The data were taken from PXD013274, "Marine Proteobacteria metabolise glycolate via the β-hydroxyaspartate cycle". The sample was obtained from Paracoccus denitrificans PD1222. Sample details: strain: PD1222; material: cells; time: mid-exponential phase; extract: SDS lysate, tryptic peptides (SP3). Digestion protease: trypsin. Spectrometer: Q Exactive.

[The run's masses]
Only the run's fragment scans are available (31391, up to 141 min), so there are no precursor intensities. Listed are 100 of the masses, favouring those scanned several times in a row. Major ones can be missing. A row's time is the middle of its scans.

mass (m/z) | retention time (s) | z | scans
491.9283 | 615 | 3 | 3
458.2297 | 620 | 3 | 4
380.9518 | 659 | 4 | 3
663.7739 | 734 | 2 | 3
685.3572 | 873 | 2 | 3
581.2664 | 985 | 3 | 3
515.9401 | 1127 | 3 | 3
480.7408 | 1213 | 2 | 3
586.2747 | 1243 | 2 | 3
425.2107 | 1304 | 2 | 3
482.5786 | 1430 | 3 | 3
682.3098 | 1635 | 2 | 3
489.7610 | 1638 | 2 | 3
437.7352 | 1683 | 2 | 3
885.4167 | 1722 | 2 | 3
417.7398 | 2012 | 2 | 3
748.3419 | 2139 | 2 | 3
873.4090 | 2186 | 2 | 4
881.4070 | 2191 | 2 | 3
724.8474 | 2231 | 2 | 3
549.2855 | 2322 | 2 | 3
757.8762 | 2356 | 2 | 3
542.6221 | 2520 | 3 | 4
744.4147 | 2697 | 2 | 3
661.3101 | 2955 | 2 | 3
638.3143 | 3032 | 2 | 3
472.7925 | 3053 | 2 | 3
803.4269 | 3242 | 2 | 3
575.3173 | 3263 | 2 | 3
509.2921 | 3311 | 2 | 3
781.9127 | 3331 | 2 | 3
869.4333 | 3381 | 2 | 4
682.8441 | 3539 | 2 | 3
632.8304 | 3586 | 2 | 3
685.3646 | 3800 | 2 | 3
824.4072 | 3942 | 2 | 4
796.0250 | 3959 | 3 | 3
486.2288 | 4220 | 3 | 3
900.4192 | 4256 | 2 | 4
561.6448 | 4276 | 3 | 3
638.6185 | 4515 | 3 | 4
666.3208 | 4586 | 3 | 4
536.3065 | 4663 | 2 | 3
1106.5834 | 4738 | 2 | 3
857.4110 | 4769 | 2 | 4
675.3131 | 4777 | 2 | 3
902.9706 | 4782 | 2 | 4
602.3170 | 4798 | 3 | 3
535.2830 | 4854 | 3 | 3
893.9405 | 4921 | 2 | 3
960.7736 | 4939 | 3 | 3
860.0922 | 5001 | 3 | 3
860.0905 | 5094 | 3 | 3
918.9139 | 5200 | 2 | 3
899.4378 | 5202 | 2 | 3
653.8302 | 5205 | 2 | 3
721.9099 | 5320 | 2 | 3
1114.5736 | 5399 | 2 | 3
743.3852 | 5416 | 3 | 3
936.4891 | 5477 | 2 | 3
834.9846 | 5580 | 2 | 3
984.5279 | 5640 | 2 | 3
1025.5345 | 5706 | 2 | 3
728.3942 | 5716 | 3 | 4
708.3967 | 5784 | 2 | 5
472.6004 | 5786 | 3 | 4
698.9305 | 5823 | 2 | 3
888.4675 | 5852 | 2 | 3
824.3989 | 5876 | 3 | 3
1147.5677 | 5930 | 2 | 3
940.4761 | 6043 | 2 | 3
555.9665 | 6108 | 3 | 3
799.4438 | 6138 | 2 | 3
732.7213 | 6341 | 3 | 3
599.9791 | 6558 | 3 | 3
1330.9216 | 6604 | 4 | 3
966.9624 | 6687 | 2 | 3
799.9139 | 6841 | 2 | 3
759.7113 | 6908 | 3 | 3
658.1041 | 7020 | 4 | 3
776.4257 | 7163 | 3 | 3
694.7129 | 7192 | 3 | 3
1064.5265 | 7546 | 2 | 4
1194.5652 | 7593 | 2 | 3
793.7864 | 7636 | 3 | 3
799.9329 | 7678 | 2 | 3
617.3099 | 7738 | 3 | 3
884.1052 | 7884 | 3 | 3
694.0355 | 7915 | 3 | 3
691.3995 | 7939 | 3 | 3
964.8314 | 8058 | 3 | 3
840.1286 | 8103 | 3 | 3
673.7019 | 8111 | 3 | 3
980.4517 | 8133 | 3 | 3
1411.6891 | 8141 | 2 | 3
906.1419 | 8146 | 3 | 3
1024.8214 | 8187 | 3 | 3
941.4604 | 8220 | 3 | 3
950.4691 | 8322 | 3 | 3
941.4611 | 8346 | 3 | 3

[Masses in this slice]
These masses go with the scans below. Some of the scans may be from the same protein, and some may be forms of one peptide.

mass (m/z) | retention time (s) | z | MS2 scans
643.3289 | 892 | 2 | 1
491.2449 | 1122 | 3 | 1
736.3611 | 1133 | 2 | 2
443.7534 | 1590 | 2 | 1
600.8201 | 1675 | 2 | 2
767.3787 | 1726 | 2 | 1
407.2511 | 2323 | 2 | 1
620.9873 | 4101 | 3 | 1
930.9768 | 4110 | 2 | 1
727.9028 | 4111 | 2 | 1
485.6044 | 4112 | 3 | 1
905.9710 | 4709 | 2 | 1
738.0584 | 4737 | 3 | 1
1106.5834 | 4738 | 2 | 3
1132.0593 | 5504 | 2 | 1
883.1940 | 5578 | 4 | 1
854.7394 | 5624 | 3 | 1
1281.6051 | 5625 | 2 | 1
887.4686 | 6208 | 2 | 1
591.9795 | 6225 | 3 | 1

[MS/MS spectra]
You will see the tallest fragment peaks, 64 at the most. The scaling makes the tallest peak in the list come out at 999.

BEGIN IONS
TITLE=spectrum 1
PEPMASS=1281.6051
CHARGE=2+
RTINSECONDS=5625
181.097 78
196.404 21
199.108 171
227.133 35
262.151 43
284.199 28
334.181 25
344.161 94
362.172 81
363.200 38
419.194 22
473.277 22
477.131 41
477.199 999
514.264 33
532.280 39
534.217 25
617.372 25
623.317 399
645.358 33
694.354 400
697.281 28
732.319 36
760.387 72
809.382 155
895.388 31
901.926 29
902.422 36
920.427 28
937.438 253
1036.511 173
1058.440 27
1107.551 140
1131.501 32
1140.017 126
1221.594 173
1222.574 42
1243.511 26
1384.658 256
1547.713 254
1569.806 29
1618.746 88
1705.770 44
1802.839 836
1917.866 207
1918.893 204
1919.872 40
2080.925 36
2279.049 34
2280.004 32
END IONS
Candidate sequences:
* LGIPTYDPSAYYNAVQDAPYTSR	90%
Fragment annotation:
262.151	y2
363.200	y3
623.317	y5
694.354	y6
809.382	y7
937.438	y8
1036.511	y9
1107.551	y10
1221.594	y11
1384.658	y12
1547.713	y13
1618.746	y14
1705.770	y15
1802.839	y16
901.926	y16^2
1917.866	y17
2080.925	y18
2279.049	y20
1140.017	y20^2
284.199	b3
645.358	b6
760.387	b7
920.427	y8-NH3
1131.501	y20-NH3^2
617.372	a6
181.097	internal PT-H2O
199.108	internal PT
344.161	internal PTY-H2O
362.172	internal PTY
419.194	internal PSAY
477.199	internal PTYD
902.422	y16^2 13C

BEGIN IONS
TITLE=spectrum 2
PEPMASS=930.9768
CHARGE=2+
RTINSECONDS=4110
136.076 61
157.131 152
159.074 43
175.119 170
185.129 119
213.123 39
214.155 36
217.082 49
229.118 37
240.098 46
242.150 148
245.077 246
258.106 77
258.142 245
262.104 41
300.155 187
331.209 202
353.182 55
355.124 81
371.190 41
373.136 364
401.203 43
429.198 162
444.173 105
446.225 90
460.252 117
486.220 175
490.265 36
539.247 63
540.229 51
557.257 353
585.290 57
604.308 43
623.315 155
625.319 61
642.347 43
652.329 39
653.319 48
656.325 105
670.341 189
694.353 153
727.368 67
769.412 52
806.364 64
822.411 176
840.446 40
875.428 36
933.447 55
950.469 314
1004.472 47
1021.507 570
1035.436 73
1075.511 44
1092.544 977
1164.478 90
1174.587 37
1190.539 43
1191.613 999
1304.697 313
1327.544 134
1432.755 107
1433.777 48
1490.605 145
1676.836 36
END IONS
Candidate sequences:
* AIDEQIVAAQQAYEGVR	99%
Fragment annotation:
175.119	y1
331.209	y3
460.252	y4
623.315	y5
694.353	y6
822.411	y7
950.469	y8
1021.507	y9
1092.544	y10
1191.613	y11
1304.697	y12
1432.755	y13
1676.836	y15
185.129	b2
300.155	b3
429.198	b4
557.257	b5
670.341	b6
769.412	b7
840.446	b8
933.447	y8-NH3
1004.472	y9-NH3
1075.511	y10-NH3
1174.587	y11-NH3
539.247	b5-H2O
540.229	b5-NH3
652.329	b6-H2O
653.319	b6-NH3
157.131	a2
401.203	a4
642.347	a6
214.155	internal QI-CO
217.082	internal DE-CO
229.118	internal ID
242.150	internal QI
245.077	internal DE
353.182	internal EQI-H2O
355.124	internal DEQ-H2O
371.190	internal EQI
373.136	internal DEQ
486.220	internal IDEQ
136.076	Imm-Y
Probable co-eluting peptide: TGVIYYENDSDVNESR, 2+, precursor 930.92. Ions: y5 604.308, y7 806.364, y9 1035.436, y10 1164.478, y11 1327.544, y12 1490.605

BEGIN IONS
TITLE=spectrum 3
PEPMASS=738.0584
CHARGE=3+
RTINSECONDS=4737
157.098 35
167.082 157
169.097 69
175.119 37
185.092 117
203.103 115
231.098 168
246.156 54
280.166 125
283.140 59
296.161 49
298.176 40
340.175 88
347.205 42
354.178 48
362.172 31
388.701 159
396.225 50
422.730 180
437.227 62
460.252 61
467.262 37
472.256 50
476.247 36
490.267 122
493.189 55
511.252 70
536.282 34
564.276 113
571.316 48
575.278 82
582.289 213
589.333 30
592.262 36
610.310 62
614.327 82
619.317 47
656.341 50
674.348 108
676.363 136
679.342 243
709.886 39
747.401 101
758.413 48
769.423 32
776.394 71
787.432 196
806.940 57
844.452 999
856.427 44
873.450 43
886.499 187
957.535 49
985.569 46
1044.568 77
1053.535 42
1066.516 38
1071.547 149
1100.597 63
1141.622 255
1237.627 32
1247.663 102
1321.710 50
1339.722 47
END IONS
Candidate sequences:
* APGQLDPPPPTPSLPASLETAR	90%
* PAGQLDPPPPTPSLPASLETAR	5%
Fragment annotation (best match):
175.119	y1
246.156	y2
347.205	y3
476.247	y4
589.333	y5
676.363	y6
747.401	y7
844.452	y8
422.730	y8^2
957.535	y9
1044.568	y10
1141.622	y11
571.316	y11^2
1339.722	y13
169.097	b2
354.178	b4
467.262	b5
582.289	b6
679.342	b7
776.394	b8
873.450	b9
1071.547	b11
1321.710	y13-H2O
709.886	y14-H2O^2
758.413	y15-H2O^2
806.940	y16-H2O^2
564.276	b6-H2O
856.427	b9-NH3
1053.535	b11-H2O
1237.627	b13-H2O
157.098	internal PS-CO
167.082	internal PS-H2O
185.092	internal PS
203.103	internal ET-CO
231.098	internal ET
280.166	internal PSL-H2O
283.140	internal PGQ
296.161	internal PPT
298.176	internal PSL
396.225	internal PGQL
490.267	internal PPPPT
511.252	internal PGQLD

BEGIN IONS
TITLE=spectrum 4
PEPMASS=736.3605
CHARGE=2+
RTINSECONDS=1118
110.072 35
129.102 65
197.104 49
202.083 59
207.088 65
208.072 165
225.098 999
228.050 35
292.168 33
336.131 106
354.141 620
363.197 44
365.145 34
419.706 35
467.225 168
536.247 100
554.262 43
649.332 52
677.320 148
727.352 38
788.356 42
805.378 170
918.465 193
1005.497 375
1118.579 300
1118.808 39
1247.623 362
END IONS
Candidate sequences:
* SHELSIQGQESTR	99%
Fragment annotation:
363.197	y3
677.320	y6
805.378	y7
918.465	y8
1005.497	y9
1118.579	y10
1247.623	y11
225.098	b2
354.141	b3
467.225	b4
554.262	b5
788.356	y7-NH3
207.088	b2-H2O
336.131	b3-H2O
536.247	b5-H2O
649.332	b6-H2O
197.104	a2
727.352	parent-H2O^2
110.072	Imm-H

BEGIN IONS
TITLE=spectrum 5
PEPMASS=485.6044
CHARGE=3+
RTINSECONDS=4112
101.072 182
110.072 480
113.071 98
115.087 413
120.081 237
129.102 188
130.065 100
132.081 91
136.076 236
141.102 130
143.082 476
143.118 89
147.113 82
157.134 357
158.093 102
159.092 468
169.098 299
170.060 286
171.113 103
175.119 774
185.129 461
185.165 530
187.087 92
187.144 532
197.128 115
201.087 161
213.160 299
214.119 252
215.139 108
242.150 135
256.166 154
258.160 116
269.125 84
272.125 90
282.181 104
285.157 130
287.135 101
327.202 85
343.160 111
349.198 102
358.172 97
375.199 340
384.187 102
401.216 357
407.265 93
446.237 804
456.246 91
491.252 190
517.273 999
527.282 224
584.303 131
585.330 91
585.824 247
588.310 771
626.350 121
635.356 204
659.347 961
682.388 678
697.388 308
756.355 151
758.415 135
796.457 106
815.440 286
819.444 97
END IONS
Candidate sequences:
* LAAAAELGVAAAAAER	99%
Fragment annotation:
175.119	y1
375.199	y3
446.237	y4
517.273	y5
588.310	y6
659.347	y7
758.415	y8
815.440	y9
185.129	b2
256.166	b3
327.202	b4
527.282	b6
697.388	b8
796.457	b9
158.093	y1-NH3
287.135	y2-NH3
358.172	y3-NH3
157.134	a2
115.087	internal AA-CO
143.082	internal AA
143.118	internal LG-CO
171.113	internal LG
201.087	internal AE
214.119	internal AAA
242.150	internal VAA
272.125	internal AAE
285.157	internal AAAA
343.160	internal AAAE
Probable co-eluting peptide: VIYDPAGSWEHPAIPER, 4+, precursor 485.00. Ions: b2 213.160, y3 401.216, b4 491.252, y6 682.388, y7 819.444

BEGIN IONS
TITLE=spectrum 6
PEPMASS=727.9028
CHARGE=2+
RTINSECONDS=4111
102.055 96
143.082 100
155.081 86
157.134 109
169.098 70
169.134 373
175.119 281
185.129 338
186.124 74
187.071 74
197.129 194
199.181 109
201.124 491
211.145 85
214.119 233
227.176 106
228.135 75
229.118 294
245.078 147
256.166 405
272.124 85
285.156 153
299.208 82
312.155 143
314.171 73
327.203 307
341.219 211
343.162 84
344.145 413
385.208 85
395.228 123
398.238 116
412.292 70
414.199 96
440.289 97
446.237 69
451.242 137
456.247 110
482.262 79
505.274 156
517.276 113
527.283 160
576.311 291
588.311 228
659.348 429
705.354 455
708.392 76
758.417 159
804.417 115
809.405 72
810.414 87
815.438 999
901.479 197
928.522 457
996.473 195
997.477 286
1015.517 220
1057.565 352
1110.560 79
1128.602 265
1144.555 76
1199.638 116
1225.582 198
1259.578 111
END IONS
Same neutral mass as scan 5, in a different charge state and at about the same time. Recurring here: that scan's b6, y1, y4, y5, y6, y7, y8 and y9.
Candidate sequences:
* LAAAAELGVAAAAAER	99%
Fragment annotation:
175.119	y1
446.237	y4
517.276	y5
588.311	y6
659.348	y7
758.417	y8
815.438	y9
928.522	y10
1057.565	y11
1128.602	y12
1199.638	y13
185.129	b2
256.166	b3
327.203	b4
398.238	b5
527.283	b6
456.247	y10-NH3^2
157.134	a2
299.208	a4
143.082	internal AA
214.119	internal AAA
228.135	internal GVA
272.124	internal AAE
285.156	internal AAAA
314.171	internal AEL
343.162	internal AAAE
385.208	internal AAEL
102.055	Imm-E
Probable co-eluting peptide: ILNVVGEPVDEGGPVEATQTR, 3+, precursor 727.38. Ions: b2 227.176, b3 341.219, b4 440.289, y4 505.274, y5 576.311, y6 705.354, y7 804.417, y8 901.479, y10 1015.517, y11 1144.555

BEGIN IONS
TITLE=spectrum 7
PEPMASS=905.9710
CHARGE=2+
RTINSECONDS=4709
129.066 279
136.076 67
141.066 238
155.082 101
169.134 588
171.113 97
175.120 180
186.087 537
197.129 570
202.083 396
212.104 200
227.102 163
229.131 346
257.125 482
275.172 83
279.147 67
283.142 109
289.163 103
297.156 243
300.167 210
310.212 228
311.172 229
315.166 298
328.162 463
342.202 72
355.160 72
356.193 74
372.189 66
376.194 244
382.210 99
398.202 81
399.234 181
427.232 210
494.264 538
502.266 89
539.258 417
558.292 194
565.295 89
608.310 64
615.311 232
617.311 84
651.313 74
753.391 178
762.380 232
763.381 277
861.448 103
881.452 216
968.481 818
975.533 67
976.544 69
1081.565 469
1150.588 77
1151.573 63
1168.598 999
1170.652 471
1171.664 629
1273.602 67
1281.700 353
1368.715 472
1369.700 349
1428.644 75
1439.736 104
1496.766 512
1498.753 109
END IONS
Candidate sequences:
* NSLGASLSLSQTIYSGGR	99%
Fragment annotation:
175.120	y1
289.163	y3
376.194	y4
539.258	y5
753.391	y7
881.452	y8
968.481	y9
1081.565	y10
1168.598	y11
1368.715	y13
1496.766	y15
202.083	b2
315.166	b3
372.189	b4
1150.588	y11-H2O
1151.573	y11-NH3
297.156	b3-H2O
355.160	b4-NH3
129.066	internal GA
171.113	internal LG
136.076	Imm-Y

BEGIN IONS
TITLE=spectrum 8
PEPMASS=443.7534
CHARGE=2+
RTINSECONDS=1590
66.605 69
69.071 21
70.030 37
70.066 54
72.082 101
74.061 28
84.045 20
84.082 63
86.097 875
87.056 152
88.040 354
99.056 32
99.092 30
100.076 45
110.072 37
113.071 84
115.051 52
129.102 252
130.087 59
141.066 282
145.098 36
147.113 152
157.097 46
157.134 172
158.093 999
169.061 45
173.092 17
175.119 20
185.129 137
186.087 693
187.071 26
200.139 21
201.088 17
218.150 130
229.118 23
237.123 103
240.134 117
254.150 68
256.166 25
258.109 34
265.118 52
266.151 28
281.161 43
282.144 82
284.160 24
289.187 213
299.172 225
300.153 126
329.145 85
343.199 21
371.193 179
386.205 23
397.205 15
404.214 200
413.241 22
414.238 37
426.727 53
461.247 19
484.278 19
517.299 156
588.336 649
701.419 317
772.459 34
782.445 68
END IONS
Candidate sequences:
* NAIAIDAAK	99%
Fragment annotation:
147.113	y1
218.150	y2
289.187	y3
404.214	y4
517.299	y5
588.336	y6
701.419	y7
772.459	y8
186.087	b2
299.172	b3
129.102	y1-H2O
130.087	y1-NH3
200.139	y2-H2O
386.205	y4-H2O
169.061	b2-NH3
281.161	b3-H2O
282.144	b3-NH3
87.056	a1
158.093	a2
157.134	internal AI-CO
185.129	internal AI
187.071	internal DA
229.118	internal ID
256.166	internal AIA
258.109	internal DAA
300.153	internal AID
371.193	internal AIDA
413.241	internal IAID
84.082	Imm-K-NH3
86.097	Imm-L/I
88.040	Imm-D

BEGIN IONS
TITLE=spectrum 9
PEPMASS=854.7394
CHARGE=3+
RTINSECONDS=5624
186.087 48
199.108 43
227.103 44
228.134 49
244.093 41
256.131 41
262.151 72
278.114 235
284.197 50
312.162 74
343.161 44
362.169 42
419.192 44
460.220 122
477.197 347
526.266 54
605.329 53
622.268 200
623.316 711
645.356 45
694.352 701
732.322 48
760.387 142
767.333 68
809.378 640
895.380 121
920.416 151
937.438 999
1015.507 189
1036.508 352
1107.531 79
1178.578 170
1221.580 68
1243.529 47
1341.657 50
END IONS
Same neutral mass as scan 1, at another charge and at about the same time. Recurring here: scan 1's y2, y5, y6, y7, y8, y9, y10 and y11.
Candidate sequences:
* LGIPTYDPSAYYNAVQDAPYTSR	99%
Fragment annotation:
262.151	y2
526.266	y4
623.316	y5
312.162	y5^2
694.352	y6
809.378	y7
937.438	y8
1036.508	y9
1107.531	y10
1221.580	y11
284.197	b3
645.356	b6
760.387	b7
1015.507	b10
1178.578	b11
920.416	y8-NH3
460.220	y8-H2O^2
186.087	internal NA
199.108	internal PT
228.134	internal VQ
244.093	internal QD
256.131	internal PSA
278.114	internal YN
343.161	internal VQD
362.169	internal PTY
419.192	internal PSAY
477.197	internal PTYD

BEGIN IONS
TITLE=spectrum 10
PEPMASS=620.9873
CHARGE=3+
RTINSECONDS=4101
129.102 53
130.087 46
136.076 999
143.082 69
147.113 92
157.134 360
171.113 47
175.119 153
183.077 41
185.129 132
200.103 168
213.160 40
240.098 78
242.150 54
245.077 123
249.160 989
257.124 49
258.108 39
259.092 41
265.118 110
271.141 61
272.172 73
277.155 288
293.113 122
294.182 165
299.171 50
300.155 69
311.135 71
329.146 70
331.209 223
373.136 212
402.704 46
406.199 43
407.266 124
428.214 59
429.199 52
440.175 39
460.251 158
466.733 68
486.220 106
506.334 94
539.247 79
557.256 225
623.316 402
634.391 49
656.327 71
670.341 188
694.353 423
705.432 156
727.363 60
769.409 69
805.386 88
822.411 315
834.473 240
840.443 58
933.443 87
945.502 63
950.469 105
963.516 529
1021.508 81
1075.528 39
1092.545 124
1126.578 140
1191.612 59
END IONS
The same neutral mass as scan 2, at another charge and at about the same time. Recurring here: that scan's y4, y5, y6, y7, y8, y9, y10 and y11.
Candidate sequences:
* AIDEQIVAAQQAYEGVR	99%
Fragment annotation:
175.119	y1
331.209	y3
460.251	y4
623.316	y5
694.353	y6
822.411	y7
950.469	y8
1021.508	y9
1092.545	y10
1191.612	y11
185.129	b2
300.155	b3
429.199	b4
557.256	b5
670.341	b6
769.409	b7
840.443	b8
805.386	y7-NH3
402.704	y7-H2O^2
933.443	y8-NH3
466.733	y8-H2O^2
539.247	b5-H2O
157.134	a2
143.082	internal AA
171.113	internal VA
200.103	internal AQ
213.160	internal IV
240.098	internal EQ-H2O
242.150	internal QI
245.077	internal DE
257.124	internal QQ
258.108	internal EQ
265.118	internal YE-CO
271.141	internal AAQ
293.113	internal YE
373.136	internal DEQ
486.220	internal IDEQ
136.076	Imm-Y

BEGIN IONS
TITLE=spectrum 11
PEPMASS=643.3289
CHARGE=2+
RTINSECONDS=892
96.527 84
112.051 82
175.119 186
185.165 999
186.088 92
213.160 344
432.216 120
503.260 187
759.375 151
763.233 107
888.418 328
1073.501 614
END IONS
Candidate sequences:
* VIGQEQQAAADR	99%
Fragment annotation:
175.119	y1
432.216	y4
503.260	y5
759.375	y7
888.418	y8
1073.501	y10
213.160	b2
185.165	a2
186.088	internal GQ

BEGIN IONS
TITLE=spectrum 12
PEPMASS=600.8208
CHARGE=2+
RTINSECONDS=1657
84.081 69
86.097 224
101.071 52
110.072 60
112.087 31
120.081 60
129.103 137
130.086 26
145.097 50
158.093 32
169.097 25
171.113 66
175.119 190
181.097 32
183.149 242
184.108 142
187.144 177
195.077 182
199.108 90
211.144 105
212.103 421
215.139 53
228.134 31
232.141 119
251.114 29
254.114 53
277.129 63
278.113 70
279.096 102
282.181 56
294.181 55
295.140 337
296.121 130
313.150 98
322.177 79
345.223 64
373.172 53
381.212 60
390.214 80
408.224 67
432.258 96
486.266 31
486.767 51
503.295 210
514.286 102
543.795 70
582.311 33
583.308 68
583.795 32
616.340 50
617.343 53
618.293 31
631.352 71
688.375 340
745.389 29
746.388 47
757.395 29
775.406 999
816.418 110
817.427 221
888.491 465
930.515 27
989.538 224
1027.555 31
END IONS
Candidate sequences:
* NPTLSGQASIGR	99%
Fragment annotation:
175.119	y1
232.141	y2
345.223	y3
432.258	y4
503.295	y5
631.352	y6
688.375	y7
775.406	y8
888.491	y9
989.538	y10
543.795	y11^2
212.103	b2
313.150	b3
158.093	y1-NH3
486.266	y5-NH3
757.395	y8-H2O
195.077	b2-NH3
295.140	b3-H2O
296.121	b3-NH3
408.224	b4-H2O
184.108	a2
171.113	internal IG
181.097	internal PT-H2O
187.144	internal TL-CO
199.108	internal PT
215.139	internal TL
86.097	Imm-L/I
101.071	Imm-Q
112.087	Imm-R-NH3

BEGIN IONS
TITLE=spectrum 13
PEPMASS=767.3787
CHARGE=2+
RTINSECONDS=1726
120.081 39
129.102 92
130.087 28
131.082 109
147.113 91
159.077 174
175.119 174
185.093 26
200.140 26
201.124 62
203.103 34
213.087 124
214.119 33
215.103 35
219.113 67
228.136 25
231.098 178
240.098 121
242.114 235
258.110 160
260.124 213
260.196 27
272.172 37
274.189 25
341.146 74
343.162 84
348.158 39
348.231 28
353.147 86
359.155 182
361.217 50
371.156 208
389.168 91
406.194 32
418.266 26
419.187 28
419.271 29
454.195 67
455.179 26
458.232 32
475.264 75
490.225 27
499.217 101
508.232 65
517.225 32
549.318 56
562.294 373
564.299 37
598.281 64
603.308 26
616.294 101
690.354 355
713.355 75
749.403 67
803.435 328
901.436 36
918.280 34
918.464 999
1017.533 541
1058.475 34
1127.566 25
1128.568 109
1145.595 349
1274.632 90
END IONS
Candidate sequences:
* SATEQVDLQSNSVR	99%
Fragment annotation:
175.119	y1
274.189	y2
361.217	y3
475.264	y4
562.294	y5
690.354	y6
803.435	y7
918.464	y8
1017.533	y9
1145.595	y10
1274.632	y11
159.077	b2
260.124	b3
389.168	b4
517.225	b5
616.294	b6
458.232	y4-NH3
901.436	y8-NH3
1128.568	y10-NH3
564.299	y10-H2O^2
242.114	b3-H2O
371.156	b4-H2O
499.217	b5-H2O
598.281	b6-H2O
131.082	a2
200.140	internal QV-CO
203.103	internal TE-CO
213.087	internal TE-H2O
215.103	internal VD
228.136	internal QV
231.098	internal TE
240.098	internal EQ-H2O
258.110	internal EQ
341.146	internal TEQ-H2O
343.162	internal QVD
359.155	internal TEQ

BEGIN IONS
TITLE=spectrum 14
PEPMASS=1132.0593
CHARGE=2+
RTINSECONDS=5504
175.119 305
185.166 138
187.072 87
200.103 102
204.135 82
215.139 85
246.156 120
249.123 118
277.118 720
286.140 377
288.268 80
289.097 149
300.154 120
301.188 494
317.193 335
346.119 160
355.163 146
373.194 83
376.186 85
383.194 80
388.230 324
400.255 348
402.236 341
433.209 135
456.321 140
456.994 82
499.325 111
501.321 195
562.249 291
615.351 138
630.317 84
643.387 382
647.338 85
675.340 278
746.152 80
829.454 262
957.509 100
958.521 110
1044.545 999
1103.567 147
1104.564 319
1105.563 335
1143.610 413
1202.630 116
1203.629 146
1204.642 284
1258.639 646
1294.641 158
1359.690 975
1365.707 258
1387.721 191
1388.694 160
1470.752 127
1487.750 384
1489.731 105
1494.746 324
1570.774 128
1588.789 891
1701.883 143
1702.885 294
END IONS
Candidate sequences:
* FEVGEITQTDVSQADAALAAAR	99%
Fragment annotation:
175.119	y1
246.156	y2
317.193	y3
388.230	y4
501.321	y5
643.387	y7
829.454	y9
957.509	y10
1044.545	y11
1143.610	y12
1258.639	y13
1359.690	y14
1487.750	y15
1588.789	y16
1701.883	y17
277.118	b2
376.186	b3
433.209	b4
562.249	b5
675.340	b6
1570.774	y16-H2O
249.123	a2
647.338	a6
187.072	internal GE
200.103	internal QA
215.139	internal IT
286.140	internal EVG
300.154	internal GEI
958.521	y10 13C

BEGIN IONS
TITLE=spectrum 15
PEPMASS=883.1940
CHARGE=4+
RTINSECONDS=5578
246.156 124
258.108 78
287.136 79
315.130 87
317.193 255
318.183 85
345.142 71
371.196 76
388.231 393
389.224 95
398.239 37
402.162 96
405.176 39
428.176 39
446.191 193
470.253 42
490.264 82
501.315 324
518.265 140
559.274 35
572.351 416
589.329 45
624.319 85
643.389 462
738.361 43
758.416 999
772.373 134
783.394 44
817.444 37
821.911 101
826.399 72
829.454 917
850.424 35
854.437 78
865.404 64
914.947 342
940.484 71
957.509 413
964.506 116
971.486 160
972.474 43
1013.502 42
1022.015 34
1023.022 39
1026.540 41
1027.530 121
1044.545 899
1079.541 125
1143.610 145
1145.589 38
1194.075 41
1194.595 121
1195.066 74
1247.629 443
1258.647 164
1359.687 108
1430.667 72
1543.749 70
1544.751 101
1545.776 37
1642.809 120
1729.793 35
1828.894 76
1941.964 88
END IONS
Compared with scan 14, the neutral mass is about 1266.64 Da heavier. The peaks in common include scan 14's y5, y7, y9, y10, y11, y12, y13 and y14. Moved by the same mass: scan 14's b2 to 1543.749 (b14 here), b3 to 1642.809 (b15 here), b5 to 1828.894 (b17 here), b6 to 1941.964 (b18 here).
Candidate sequences:
* VIGQEQQAAADRFEVGEITQTDVSQADAALAAAR	99%
Fragment annotation:
246.156	y2
317.193	y3
388.231	y4
501.315	y5
572.351	y6
643.389	y7
758.416	y8
829.454	y9
957.509	y10
1044.545	y11
1143.610	y12
1258.647	y13
1359.687	y14
398.239	b4
783.394	b7
854.437	b8
1543.749	b14
772.373	b14^2
1642.809	b15
821.911	b15^2
850.424	b16^2
1828.894	b17
914.947	b17^2
1941.964	b18
971.486	b18^2
1022.015	b19^2
1194.075	b22^2
371.196	y8-NH3^2
940.484	y10-NH3
470.253	y10-H2O^2
1026.540	y11-H2O
1013.502	b19-NH3^2
258.108	internal QE
287.136	internal SQA
315.130	internal GQE
345.142	internal QTD
402.162	internal SQAD
446.191	internal TQTD
1544.751	b14 13C

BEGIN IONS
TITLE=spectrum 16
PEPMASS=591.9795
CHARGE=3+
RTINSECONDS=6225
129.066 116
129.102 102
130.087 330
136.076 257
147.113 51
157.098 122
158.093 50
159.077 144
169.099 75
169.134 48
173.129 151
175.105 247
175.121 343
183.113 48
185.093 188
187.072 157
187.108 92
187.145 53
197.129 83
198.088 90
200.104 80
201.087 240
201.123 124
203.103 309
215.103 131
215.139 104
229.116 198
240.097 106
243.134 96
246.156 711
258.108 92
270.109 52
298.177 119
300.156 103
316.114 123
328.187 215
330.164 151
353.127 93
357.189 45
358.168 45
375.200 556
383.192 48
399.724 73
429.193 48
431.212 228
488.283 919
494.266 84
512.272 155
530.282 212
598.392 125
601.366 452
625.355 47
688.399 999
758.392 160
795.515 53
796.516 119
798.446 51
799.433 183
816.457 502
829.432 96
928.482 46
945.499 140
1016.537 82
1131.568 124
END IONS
Candidate sequences:
* TTLDVLDAEQSLLEAR	99%
Fragment annotation:
175.121	y1
246.156	y2
375.200	y3
488.283	y4
601.366	y5
688.399	y6
816.457	y7
945.499	y8
1016.537	y9
1131.568	y10
203.103	b2
431.212	b4
530.282	b5
758.392	b7
829.432	b8
158.093	y1-NH3
357.189	y3-H2O
358.168	y3-NH3
798.446	y7-H2O
799.433	y7-NH3
399.724	y7-H2O^2
928.482	y8-NH3
185.093	b2-H2O
298.177	b3-H2O
512.272	b5-H2O
625.355	b6-H2O
175.105	a2
159.077	internal DA-CO
173.129	internal SL-CO
183.113	internal SL-H2O
187.072	internal DA
187.108	internal DV-CO
187.145	internal TL-CO
197.129	internal TL-H2O
201.087	internal AE
201.123	internal SL
215.103	internal DV
215.139	internal TL
240.097	internal EQ-H2O
243.134	internal LE
258.108	internal EQ
300.156	internal LDA
316.114	internal DAE
328.187	internal LDV
330.164	internal TLD

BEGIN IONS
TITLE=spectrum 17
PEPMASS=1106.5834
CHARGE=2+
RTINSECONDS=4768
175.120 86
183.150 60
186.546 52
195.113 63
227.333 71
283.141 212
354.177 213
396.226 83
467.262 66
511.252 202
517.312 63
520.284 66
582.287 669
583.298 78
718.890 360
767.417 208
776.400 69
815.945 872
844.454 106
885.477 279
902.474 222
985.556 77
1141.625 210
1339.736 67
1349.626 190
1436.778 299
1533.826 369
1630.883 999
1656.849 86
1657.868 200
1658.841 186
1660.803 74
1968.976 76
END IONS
The same neutral mass as scan 3, at another charge. Recurring here: scan 3's b4, b5, b6, b8, y1, y8, y11 and y13.
Candidate sequences:
* APGQLDPPPPTPSLPASLETAR	90%
Fragment annotation:
175.120	y1
844.454	y8
1141.625	y11
1339.736	y13
1436.778	y14
718.890	y14^2
1533.826	y15
767.417	y15^2
1630.883	y16
815.945	y16^2
354.177	b4
467.262	b5
582.287	b6
776.400	b8
195.113	internal PP
283.141	internal PGQ
396.226	internal PGQL
511.252	internal PGQLD

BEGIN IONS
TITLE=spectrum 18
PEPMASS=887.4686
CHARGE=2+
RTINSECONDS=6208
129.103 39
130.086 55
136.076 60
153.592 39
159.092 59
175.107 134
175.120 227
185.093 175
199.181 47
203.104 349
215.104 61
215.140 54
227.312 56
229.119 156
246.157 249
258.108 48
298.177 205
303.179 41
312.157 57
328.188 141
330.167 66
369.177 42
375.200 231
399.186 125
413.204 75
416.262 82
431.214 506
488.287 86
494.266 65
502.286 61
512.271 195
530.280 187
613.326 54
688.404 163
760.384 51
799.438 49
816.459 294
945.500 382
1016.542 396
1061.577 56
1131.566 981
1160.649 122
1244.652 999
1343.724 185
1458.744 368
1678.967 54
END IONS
The same neutral mass as scan 16, in a different charge state and at about the same time. The peaks in common include scan 16's y2, y3, y4, y6, y7, y8, y9 and y10.
Candidate sequences:
* TTLDVLDAEQSLLEAR	99%
Fragment annotation:
175.120	y1
246.157	y2
375.200	y3
488.287	y4
688.404	y6
816.459	y7
945.500	y8
1016.542	y9
1131.566	y10
1244.652	y11
1343.724	y12
1458.744	y13
203.104	b2
431.214	b4
530.280	b5
799.438	y7-NH3
185.093	b2-H2O
298.177	b3-H2O
413.204	b4-H2O
512.271	b5-H2O
175.107	a2
502.286	a5
215.104	internal DV
215.140	internal TL
229.119	internal LD
258.108	internal EQ
312.157	internal TLD-H2O
328.188	internal LDV
330.167	internal TLD

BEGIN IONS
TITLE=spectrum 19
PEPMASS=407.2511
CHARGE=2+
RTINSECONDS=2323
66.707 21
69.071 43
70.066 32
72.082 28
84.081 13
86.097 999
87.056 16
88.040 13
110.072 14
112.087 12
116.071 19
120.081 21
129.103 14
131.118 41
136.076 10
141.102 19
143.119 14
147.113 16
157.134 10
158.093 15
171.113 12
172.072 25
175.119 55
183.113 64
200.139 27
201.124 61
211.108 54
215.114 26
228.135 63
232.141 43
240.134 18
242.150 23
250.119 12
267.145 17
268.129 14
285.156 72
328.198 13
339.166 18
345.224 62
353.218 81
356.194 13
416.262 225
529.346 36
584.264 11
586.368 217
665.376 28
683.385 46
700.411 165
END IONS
Candidate sequences:
* INGLAIGR	99%
Fragment annotation:
175.119	y1
232.141	y2
345.224	y3
416.262	y4
529.346	y5
586.368	y6
700.411	y7
228.135	b2
285.156	b3
158.093	y1-NH3
215.114	y2-NH3
328.198	y3-NH3
683.385	y7-NH3
211.108	b2-NH3
267.145	b3-H2O
268.129	b3-NH3
200.139	a2
143.119	internal GL-CO
171.113	internal GL
172.072	internal NG
242.150	internal GLA
356.194	internal NGLA
86.097	Imm-L/I
87.056	Imm-N
112.087	Imm-R-NH3

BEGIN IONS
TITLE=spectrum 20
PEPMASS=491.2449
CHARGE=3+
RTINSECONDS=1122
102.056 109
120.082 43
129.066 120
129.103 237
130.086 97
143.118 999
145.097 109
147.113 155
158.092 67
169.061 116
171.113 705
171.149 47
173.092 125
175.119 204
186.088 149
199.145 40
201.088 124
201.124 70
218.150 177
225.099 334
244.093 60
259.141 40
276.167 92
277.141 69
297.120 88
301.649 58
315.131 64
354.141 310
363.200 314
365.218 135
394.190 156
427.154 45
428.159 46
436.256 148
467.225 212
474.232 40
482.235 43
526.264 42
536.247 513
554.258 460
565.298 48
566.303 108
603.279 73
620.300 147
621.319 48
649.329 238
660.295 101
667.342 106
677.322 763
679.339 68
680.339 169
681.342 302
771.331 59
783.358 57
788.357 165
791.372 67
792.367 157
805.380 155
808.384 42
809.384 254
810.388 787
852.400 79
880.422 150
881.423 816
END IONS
The same neutral mass as scan 4, at another charge and at about the same time. The peaks in common include scan 4's b2, b3, b4, b5, y3, y6 and y7.
Candidate sequences:
* SHELSIQGQESTR	99%
Fragment annotation:
175.119	y1
276.167	y2
363.200	y3
620.300	y5
677.322	y6
805.380	y7
225.099	b2
354.141	b3
467.225	b4
554.258	b5
667.342	b6
158.092	y1-NH3
259.141	y2-NH3
474.232	y4-H2O
603.279	y5-NH3
301.649	y5-H2O^2
660.295	y6-NH3
788.357	y7-NH3
394.190	y7-H2O^2
536.247	b5-H2O
649.329	b6-H2O
482.235	b9-NH3^2
526.264	a5
297.120	internal GQE-H2O
315.131	internal GQE
102.056	Imm-E
Probable co-eluting peptide: VAENEAFAK, 2+, precursor 489.75. Ions: y1 147.113, b2 171.113, y2 218.150, y3 365.218, y4 436.256, y5 565.298, y6 679.339, y7 808.384

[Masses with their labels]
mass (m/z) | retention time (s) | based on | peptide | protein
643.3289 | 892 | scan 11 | VIGQEQQAAADR | Type I secretion outer membrane protein, TolC family (A1B5L7)
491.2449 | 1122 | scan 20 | SHELSIQGQESTR | Type I secretion outer membrane protein, TolC family (A1B5L7)
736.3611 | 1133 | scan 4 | SHELSIQGQESTR | Type I secretion outer membrane protein, TolC family (A1B5L7)
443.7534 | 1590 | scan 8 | NAIAIDAAK | Type I secretion outer membrane protein, TolC family (A1B5L7)
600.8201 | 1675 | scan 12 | NPTLSGQASIGR | Type I secretion outer membrane protein, TolC family (A1B5L7)
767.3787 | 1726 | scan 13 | SATEQVDLQSNSVR | Type I secretion outer membrane protein, TolC family (A1B5L7)
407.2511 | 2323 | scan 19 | INGLAIGR | Type I secretion outer membrane protein, TolC family (A1B5L7)
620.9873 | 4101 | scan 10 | AIDEQIVAAQQAYEGVR | Type I secretion outer membrane protein, TolC family (A1B5L7)
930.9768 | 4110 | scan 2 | AIDEQIVAAQQAYEGVR | Type I secretion outer membrane protein, TolC family (A1B5L7)
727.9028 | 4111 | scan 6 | LAAAAELGVAAAAAER | Type I secretion outer membrane protein, TolC family (A1B5L7)
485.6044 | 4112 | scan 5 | LAAAAELGVAAAAAER | Type I secretion outer membrane protein, TolC family (A1B5L7)
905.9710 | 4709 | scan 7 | NSLGASLSLSQTIYSGGR | Type I secretion outer membrane protein, TolC family (A1B5L7)
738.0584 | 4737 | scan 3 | APGQLDPPPPTPSLPASLETAR | Type I secretion outer membrane protein, TolC family (A1B5L7)
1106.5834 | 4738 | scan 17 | APGQLDPPPPTPSLPASLETAR | Type I secretion outer membrane protein, TolC family (A1B5L7)
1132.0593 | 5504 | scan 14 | FEVGEITQTDVSQADAALAAAR | Type I secretion outer membrane protein, TolC family (A1B5L7)
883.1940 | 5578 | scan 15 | VIGQEQQAAADRFEVGEITQTDVSQADAALAAAR | Type I secretion outer membrane protein, TolC family (A1B5L7)
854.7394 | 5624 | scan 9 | LGIPTYDPSAYYNAVQDAPYTSR | Type I secretion outer membrane protein, TolC family (A1B5L7)
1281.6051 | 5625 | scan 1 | LGIPTYDPSAYYNAVQDAPYTSR | Type I secretion outer membrane protein, TolC family (A1B5L7)
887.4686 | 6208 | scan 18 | TTLDVLDAEQSLLEAR | Type I secretion outer membrane protein, TolC family (A1B5L7)
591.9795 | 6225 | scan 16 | TTLDVLDAEQSLLEAR | Type I secretion outer membrane protein, TolC family (A1B5L7)

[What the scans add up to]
- Scans 1, 2, 3, 4, 5, 6, 7, 8, 9, 10, 11, 12, 13, 14, 15, 16, 17, 18, 19 and 20: 14 peptides of Type I secretion outer membrane protein, TolC family (Pden_2727, A1B5L7). These scans cover residues 81-88, 106-114, 144-191, 215-236, 252-310, 356-372, 381-396 and 427-449 of its 464 residues.